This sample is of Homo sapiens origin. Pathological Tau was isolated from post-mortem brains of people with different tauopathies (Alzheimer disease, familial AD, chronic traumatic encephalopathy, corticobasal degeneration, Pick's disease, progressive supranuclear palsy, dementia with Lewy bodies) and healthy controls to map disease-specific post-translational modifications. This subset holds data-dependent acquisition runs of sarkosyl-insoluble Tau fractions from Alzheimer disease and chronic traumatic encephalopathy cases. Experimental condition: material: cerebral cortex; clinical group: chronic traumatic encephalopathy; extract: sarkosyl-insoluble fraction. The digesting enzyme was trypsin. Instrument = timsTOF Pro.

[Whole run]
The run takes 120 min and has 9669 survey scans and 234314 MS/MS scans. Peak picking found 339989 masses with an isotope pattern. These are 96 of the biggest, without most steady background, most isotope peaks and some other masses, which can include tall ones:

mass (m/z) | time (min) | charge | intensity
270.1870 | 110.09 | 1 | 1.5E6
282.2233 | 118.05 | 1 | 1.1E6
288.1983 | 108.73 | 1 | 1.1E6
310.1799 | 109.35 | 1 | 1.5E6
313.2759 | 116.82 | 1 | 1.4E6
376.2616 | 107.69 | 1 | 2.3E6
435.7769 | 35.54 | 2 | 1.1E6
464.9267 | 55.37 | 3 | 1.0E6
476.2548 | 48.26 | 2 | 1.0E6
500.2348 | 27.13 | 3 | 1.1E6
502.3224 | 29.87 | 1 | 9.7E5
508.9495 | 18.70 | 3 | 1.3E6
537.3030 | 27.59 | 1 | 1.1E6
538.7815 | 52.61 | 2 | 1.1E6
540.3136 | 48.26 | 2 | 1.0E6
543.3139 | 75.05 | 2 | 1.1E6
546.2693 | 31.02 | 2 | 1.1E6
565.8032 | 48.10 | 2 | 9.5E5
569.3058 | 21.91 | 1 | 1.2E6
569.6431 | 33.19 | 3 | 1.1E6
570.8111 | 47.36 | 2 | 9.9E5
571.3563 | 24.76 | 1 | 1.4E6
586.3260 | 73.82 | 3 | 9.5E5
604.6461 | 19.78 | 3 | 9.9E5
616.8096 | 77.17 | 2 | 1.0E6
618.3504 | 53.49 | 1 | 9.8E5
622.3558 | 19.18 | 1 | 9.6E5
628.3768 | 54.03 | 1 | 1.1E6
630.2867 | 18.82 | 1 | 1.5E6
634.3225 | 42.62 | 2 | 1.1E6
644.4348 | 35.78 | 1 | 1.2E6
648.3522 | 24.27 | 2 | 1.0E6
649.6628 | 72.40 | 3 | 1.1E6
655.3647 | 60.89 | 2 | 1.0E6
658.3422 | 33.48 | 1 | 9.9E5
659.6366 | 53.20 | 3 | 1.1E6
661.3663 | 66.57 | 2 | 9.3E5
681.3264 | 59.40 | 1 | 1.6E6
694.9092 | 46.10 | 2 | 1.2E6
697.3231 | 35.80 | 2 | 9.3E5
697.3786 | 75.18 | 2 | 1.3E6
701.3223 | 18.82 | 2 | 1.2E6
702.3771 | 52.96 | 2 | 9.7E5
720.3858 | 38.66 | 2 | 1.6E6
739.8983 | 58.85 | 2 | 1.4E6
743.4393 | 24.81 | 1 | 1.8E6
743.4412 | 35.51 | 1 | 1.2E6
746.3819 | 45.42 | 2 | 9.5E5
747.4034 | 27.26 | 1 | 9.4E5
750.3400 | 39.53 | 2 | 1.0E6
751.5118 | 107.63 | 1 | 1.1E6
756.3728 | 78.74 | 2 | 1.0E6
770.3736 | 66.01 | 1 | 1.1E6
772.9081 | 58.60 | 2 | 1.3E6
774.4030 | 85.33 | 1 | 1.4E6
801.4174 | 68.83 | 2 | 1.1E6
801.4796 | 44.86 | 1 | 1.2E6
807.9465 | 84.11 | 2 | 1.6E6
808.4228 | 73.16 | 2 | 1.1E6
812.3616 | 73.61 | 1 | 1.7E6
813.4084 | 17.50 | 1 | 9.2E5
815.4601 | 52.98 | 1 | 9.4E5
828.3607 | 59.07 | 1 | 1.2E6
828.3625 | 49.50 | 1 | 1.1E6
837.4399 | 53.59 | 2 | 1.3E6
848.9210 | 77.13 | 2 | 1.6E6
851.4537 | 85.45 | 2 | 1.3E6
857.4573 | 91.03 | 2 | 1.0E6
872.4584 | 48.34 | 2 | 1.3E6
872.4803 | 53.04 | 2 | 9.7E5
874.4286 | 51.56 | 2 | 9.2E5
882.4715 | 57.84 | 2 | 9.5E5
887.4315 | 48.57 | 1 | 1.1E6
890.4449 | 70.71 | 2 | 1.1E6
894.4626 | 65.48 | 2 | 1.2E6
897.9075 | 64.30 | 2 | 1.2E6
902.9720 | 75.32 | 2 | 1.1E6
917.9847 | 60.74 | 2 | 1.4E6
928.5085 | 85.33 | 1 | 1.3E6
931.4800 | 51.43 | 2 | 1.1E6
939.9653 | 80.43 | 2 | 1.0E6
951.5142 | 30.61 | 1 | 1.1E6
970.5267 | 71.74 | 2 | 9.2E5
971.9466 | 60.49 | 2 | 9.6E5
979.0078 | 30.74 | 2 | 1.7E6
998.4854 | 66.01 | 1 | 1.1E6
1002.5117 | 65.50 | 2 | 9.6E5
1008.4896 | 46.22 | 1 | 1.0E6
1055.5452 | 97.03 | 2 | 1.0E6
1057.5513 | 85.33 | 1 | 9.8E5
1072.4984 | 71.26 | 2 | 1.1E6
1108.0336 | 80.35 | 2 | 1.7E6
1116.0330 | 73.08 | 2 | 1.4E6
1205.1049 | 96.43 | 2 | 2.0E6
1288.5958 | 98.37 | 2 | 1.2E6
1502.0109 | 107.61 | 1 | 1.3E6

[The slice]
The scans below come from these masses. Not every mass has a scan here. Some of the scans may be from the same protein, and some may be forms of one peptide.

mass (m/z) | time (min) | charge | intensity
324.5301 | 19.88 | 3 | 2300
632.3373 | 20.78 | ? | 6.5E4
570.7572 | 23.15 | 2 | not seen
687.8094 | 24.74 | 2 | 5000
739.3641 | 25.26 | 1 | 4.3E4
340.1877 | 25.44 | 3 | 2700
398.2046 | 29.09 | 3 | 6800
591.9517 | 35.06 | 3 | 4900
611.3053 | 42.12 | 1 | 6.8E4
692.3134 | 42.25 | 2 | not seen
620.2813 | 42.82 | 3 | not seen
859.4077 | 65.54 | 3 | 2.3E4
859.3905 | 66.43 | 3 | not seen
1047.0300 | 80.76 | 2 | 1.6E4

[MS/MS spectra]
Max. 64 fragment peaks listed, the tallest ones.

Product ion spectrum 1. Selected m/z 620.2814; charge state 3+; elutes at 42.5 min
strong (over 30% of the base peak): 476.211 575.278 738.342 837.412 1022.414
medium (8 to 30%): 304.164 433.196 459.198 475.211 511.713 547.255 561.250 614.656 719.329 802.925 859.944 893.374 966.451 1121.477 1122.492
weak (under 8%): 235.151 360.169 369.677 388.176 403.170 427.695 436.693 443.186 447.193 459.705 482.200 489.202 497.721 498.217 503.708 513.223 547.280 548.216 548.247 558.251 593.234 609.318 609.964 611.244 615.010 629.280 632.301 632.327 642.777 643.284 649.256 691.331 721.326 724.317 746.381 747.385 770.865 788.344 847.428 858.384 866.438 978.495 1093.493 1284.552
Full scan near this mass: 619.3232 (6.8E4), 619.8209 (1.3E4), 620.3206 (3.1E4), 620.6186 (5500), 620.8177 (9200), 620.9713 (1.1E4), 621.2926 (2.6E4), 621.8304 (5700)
Peptide call: SGC(+71.04)RPFC(+71.04)EVYVGDER, almost certain, 99%
Fragment ions:
  304.164 y2
  476.211 y4
  575.278 y5
  738.342 y6
  369.677 y6++
  837.412 y7
  966.451 y8
  770.865 y12++
  475.211 b4
  719.329 b6
  360.169 b6++
  893.374 b7
  447.193 b7++
  1022.414 b8
  511.713 b8++
  1121.477 b9
  561.250 b9++
  1284.552 b10
  642.777 b10++
  558.251 y5-NH3
  721.326 y6-NH3
  1122.492 y9-H2O
  691.331 a6
  1093.493 a9
  388.176 GC(+71.04)R internal
  548.216 PFC(+71.04)E internal
  643.284 b10++ M+1

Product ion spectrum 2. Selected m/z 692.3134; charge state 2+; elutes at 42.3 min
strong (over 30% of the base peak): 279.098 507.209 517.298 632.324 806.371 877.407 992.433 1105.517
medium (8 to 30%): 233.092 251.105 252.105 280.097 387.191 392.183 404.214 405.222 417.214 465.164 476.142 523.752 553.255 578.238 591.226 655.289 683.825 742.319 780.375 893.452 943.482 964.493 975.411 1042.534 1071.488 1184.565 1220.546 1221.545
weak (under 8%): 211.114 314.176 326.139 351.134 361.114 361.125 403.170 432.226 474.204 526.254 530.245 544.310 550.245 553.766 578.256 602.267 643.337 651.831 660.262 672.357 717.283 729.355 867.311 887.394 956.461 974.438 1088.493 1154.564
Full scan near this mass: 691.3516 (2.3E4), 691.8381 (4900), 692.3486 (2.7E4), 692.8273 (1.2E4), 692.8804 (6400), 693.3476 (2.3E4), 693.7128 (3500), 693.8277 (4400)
Peptide call: YDLDAC(+71.04)DIQEK, almost certain, 99%
Fragment ions:
  404.214 y3
  517.298 y4
  632.324 y5
  806.371 y6
  877.407 y7
  992.433 y8
  1105.517 y9
  1220.546 y10
  279.098 b2
  392.183 b3
  507.209 b4
  867.311 b7
  387.191 y3-NH3
  975.411 y8-NH3
  1088.493 y9-NH3
  602.267 y10-NH3++
  251.105 a2
  474.204 LDAC(+71.04) internal
  476.142 DAC(+71.04)D internal
  1221.545 y10 M+1

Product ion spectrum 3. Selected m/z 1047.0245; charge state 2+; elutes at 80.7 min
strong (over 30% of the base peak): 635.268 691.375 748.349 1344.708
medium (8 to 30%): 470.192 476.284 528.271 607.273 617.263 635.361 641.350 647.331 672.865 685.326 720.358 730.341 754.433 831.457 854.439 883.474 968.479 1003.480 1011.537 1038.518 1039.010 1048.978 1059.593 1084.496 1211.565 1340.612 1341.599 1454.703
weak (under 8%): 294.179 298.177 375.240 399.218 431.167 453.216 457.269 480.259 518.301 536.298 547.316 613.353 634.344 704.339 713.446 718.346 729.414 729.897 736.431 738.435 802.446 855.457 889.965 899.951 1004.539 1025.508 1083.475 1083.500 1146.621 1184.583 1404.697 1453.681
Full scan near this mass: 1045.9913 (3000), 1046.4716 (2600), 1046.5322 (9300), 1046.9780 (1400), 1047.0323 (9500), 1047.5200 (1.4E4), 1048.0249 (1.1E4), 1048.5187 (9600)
Peptide call: SPITELLEQNGGYGSATLSR, almost certain, 99%
Fragment ions:
  375.240 y3
  476.284 y4
  547.316 y5
  634.344 y6
  691.375 y7
  854.439 y8
  968.479 y10
  298.177 b3
  399.218 b4
  528.271 b5
  641.350 b6
  754.433 b7
  883.474 b8
  1011.537 b9
  718.346 y14-NH3++
  736.431 b7-H2O
  613.353 a6
  1038.518 p-NH3++
  457.269 ITEL internal
Probable co-eluting peptide: ESDVGFIPTSGLSGENLITR, 2+, precursor 1046.53. Ions: b6 635.268, b7 748.349, y7 802.446, y13 1344.708

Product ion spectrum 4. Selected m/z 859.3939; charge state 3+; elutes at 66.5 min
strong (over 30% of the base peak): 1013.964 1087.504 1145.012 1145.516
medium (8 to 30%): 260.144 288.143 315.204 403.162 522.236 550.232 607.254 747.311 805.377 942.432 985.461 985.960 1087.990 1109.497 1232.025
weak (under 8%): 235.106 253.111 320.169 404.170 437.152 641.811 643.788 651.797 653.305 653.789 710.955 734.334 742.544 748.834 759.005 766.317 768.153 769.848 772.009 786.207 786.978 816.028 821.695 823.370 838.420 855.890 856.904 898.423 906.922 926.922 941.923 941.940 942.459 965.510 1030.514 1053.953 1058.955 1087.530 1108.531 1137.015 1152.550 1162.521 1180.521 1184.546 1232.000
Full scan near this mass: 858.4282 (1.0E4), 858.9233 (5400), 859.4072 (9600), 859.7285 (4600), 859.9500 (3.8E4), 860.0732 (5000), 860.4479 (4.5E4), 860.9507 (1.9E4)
Peptide call: LC(+71.04)DFGSATTISHYPDYSWSAQR, highly likely, 90%
Fragment ions:
  1109.497 y9
  748.834 y12++
  805.377 y13++
  855.890 y14++
  941.940 y16++
  985.461 y17++
  1013.964 y18++
  1087.504 y19++
  1145.012 y20++
  1232.025 y21++
  821.695 y21+++
  288.143 b2
  403.162 b3
  550.232 b4
  607.254 b5
  734.334 b13++
  747.311 b7-H2O
  643.788 b12-H2O++
  260.144 a2
  522.236 a4
  437.152 C(+71.04)DF internal
  985.960 y17++ M+1
  1145.516 y20++ M+1

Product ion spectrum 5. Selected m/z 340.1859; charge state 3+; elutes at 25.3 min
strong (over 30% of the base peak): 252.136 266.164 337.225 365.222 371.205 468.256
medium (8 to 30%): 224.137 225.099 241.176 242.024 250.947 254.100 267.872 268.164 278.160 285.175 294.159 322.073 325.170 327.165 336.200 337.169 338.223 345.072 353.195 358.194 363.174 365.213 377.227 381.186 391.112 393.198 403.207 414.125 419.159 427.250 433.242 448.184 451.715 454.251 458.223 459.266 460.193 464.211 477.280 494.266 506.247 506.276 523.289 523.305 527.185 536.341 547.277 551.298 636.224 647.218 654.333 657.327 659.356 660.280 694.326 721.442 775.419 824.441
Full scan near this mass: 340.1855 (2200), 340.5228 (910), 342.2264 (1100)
Peptide call: PPGIWPSHK, highly likely, 95%
Fragment ions:
  371.205 y3
  468.256 y4
  654.333 y5
  824.441 y7
  252.136 b3
  365.222 b4
  551.298 b5
  353.195 y3-H2O
  224.137 a3
  337.225 a4
  523.305 a5
  268.164 PGI internal

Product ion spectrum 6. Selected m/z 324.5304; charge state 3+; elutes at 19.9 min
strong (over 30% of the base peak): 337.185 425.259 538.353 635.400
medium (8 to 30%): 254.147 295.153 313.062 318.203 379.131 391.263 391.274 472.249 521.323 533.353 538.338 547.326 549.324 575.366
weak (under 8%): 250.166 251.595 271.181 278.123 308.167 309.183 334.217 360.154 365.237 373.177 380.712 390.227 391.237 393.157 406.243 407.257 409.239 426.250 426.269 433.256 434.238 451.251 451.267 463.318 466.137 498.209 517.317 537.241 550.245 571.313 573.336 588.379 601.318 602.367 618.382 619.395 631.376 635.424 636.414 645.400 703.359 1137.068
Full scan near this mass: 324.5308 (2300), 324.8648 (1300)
Peptide call: (-17.03)-QKPPIIHR, highly likely, 90%
Fragment ions:
  425.259 y3
  538.353 y4
  635.400 y5
  318.203 y5++
  337.185 b3
  434.238 b4
  547.326 b5
  295.153 y2-NH3
  521.323 y4-NH3
  618.382 y5-NH3
  390.227 b7-H2O++
  406.243 a4

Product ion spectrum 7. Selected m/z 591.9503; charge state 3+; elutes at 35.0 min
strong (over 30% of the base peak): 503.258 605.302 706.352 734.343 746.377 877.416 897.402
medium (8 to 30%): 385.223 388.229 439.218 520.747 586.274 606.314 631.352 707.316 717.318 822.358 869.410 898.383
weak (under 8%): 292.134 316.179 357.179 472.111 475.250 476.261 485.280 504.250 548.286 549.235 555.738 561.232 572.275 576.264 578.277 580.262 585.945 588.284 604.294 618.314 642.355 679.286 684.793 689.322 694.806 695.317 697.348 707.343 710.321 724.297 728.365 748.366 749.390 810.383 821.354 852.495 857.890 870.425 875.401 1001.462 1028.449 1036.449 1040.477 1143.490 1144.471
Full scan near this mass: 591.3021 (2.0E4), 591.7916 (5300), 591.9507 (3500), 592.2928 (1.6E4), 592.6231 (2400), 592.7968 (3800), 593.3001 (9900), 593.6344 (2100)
Peptide call: unknown

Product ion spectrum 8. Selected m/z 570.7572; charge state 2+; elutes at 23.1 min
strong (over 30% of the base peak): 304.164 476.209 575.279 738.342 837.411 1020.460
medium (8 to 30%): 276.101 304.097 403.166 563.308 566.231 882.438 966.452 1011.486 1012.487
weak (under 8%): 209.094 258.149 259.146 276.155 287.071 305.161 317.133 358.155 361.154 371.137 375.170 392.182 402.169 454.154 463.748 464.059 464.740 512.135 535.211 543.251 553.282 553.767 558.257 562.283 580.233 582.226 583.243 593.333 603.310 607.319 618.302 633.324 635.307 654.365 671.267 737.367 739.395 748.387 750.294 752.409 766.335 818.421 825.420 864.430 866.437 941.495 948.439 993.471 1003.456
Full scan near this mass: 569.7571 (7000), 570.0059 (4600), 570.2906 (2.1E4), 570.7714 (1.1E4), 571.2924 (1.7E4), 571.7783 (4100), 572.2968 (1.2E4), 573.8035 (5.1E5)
Relative to scan 1, this peptide measures about 718.32 Da lighter. The peaks in common include scan 1's y2, y4, y5, y6, y7 and y8. Moved by the same mass: that scan's b8 to 304.097 (b2 here), b10 to 566.231 (b4 here).
Peptide call: C(+71.04)EVYVGDER, almost certain, 99%
Fragment ions:
  304.164 y2
  476.209 y4
  575.279 y5
  738.342 y6
  837.411 y7
  966.452 y8
  304.097 b2
  403.166 b3
  566.231 b4
  558.257 y5-NH3
  948.439 y8-H2O
  276.101 a2
  375.170 a3
  392.182 EVY internal

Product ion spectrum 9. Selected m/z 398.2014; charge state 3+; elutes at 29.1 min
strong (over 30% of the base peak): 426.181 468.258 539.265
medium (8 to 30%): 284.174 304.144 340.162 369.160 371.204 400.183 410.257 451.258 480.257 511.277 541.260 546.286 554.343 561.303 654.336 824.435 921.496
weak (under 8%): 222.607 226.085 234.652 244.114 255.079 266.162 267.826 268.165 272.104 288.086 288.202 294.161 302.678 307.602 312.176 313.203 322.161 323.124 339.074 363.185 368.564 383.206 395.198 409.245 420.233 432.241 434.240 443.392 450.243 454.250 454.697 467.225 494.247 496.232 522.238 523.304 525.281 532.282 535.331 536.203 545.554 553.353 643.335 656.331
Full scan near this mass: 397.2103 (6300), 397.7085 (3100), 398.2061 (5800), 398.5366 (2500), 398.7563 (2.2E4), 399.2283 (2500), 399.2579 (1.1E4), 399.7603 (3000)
Relative to scan 5, the neutral mass is about 174.05 Da heavier. Recurring here: that scan's y3, y4, y5 and y7. Moved by the same mass: scan 5's b3 to 426.181 (b4 here), b4 to 539.265 (b5 here).
Peptide call: C(+71.04)PPGIWPSHK, almost certain, 99%
Fragment ions:
  284.174 y2
  371.204 y3
  468.258 y4
  654.336 y5
  824.435 y7
  921.496 y8
  272.104 b2
  369.160 b3
  426.181 b4
  539.265 b5
  266.162 y2-H2O
  450.243 y4-H2O
  244.114 a2
  268.165 PGI internal

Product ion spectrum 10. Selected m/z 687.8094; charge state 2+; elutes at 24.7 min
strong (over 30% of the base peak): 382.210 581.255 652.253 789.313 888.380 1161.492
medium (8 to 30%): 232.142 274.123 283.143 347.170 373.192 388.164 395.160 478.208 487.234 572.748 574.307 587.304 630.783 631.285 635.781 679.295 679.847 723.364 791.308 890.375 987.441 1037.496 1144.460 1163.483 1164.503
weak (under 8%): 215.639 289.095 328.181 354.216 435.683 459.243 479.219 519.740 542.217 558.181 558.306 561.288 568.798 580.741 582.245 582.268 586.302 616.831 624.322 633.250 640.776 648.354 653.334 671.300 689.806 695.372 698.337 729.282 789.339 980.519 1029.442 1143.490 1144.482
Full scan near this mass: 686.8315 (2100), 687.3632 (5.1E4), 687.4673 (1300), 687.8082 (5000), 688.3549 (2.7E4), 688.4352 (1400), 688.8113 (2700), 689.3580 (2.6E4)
Peptide call: NVC(+71.04)VVHC(+71.04)MDGR, almost certain, 99%
Fragment ions:
  232.142 y2
  347.170 y3
  478.208 y4
  652.253 y5
  789.313 y6
  395.160 y6++
  888.380 y7
  987.441 y8
  1161.492 y9
  581.255 y9++
  630.783 y10++
  388.164 b3
  487.234 b4
  586.302 b5
  723.364 b6
  1143.490 b9
  435.683 y7-H2O++
  1144.460 y9-NH3
  572.748 y9-NH3++
  558.306 a5
  679.295 p-NH3++
  274.123 VC(+71.04) internal
  373.192 VC(+71.04)V internal
  542.217 VHC(+71.04)M internal
  558.181 HC(+71.04)MD internal

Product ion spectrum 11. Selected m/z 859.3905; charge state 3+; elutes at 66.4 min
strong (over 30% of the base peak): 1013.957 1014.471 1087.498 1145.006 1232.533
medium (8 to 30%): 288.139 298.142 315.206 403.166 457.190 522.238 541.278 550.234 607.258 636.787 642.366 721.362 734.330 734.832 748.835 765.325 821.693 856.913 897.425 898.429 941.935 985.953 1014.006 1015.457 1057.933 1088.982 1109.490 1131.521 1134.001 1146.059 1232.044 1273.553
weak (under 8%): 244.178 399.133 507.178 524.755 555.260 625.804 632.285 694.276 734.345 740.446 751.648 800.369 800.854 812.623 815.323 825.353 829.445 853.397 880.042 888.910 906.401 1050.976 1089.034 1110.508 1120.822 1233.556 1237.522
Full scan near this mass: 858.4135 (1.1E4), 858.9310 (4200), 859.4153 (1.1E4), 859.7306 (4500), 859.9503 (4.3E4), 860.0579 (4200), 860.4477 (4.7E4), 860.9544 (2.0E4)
The same precursor as scan 4 and at about the same time. The peaks in common include scan 4's y9, y12++, y16++, y18++, y19++, y20++, y21++ and y21+++.
Peptide call: LC(+71.04)DFGSATTISHYPDYSWSAQR, almost certain, 99%
Fragment ions:
  734.345 y6
  897.425 y7
  1109.490 y9
  555.260 y9++
  636.787 y10++
  748.835 y12++
  941.935 y16++
  1013.957 y18++
  1087.498 y19++
  1145.006 y20++
  1232.044 y21++
  821.693 y21+++
  288.139 b2
  403.166 b3
  550.234 b4
  607.258 b5
  694.276 b6
  765.325 b7
  734.330 b13++
  522.238 a4
  853.397 p-H2O+++
  734.832 b13++ M+1
  898.429 y7 M+1

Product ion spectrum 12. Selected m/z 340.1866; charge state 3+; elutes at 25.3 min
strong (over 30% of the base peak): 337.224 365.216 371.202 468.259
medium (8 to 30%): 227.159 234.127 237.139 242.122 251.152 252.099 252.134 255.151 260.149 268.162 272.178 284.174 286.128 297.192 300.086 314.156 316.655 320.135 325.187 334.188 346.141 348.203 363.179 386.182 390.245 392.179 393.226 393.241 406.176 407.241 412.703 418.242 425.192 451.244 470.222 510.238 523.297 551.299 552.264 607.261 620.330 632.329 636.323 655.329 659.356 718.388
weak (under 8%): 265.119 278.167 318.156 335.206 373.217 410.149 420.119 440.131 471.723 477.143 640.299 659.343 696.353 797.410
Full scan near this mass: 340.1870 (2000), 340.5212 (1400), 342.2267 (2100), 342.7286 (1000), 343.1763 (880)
The same precursor as scan 5 and at about the same time. Recurring here: scan 5's b3, b4, b5, y3 and y4.
Peptide call: PPGIWPSHK, highly likely, 90%
Fragment ions:
  284.174 y2
  371.202 y3
  468.259 y4
  252.134 b3
  365.216 b4
  551.299 b5
  636.323 y5-H2O
  234.127 b3-H2O
  337.224 a4
  334.188 p-H2O+++

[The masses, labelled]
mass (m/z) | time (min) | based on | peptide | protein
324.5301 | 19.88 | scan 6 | (-17.03)-QKPPIIHR | GAK
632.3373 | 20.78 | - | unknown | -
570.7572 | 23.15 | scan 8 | C(+71.04)EVYVGDER | GAK
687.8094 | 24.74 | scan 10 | NVC(+71.04)VVHC(+71.04)MDGR | GAK
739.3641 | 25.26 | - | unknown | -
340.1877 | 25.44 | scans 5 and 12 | PPGIWPSHK | GAK
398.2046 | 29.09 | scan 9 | C(+71.04)PPGIWPSHK | GAK
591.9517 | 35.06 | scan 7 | unknown | -
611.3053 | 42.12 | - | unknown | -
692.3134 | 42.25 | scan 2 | YDLDAC(+71.04)DIQEK | GAK
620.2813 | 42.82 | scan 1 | SGC(+71.04)RPFC(+71.04)EVYVGDER | GAK
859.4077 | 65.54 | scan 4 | LC(+71.04)DFGSATTISHYPDYSWSAQR | GAK
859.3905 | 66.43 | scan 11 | LC(+71.04)DFGSATTISHYPDYSWSAQR | GAK
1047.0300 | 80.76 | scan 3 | SPITELLEQNGGYGSATLSR | GAK

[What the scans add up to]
- Scans 1, 2, 3, 4, 5, 6, 8, 9, 10, 11 and 12: 9 peptides of Cyclin-G-associated kinase (GAK, O14976). These scans cover residues 165-172, 189-210, 326-345, 502-512, 544-553, 593-607 and 686-696 of its 1311 residues.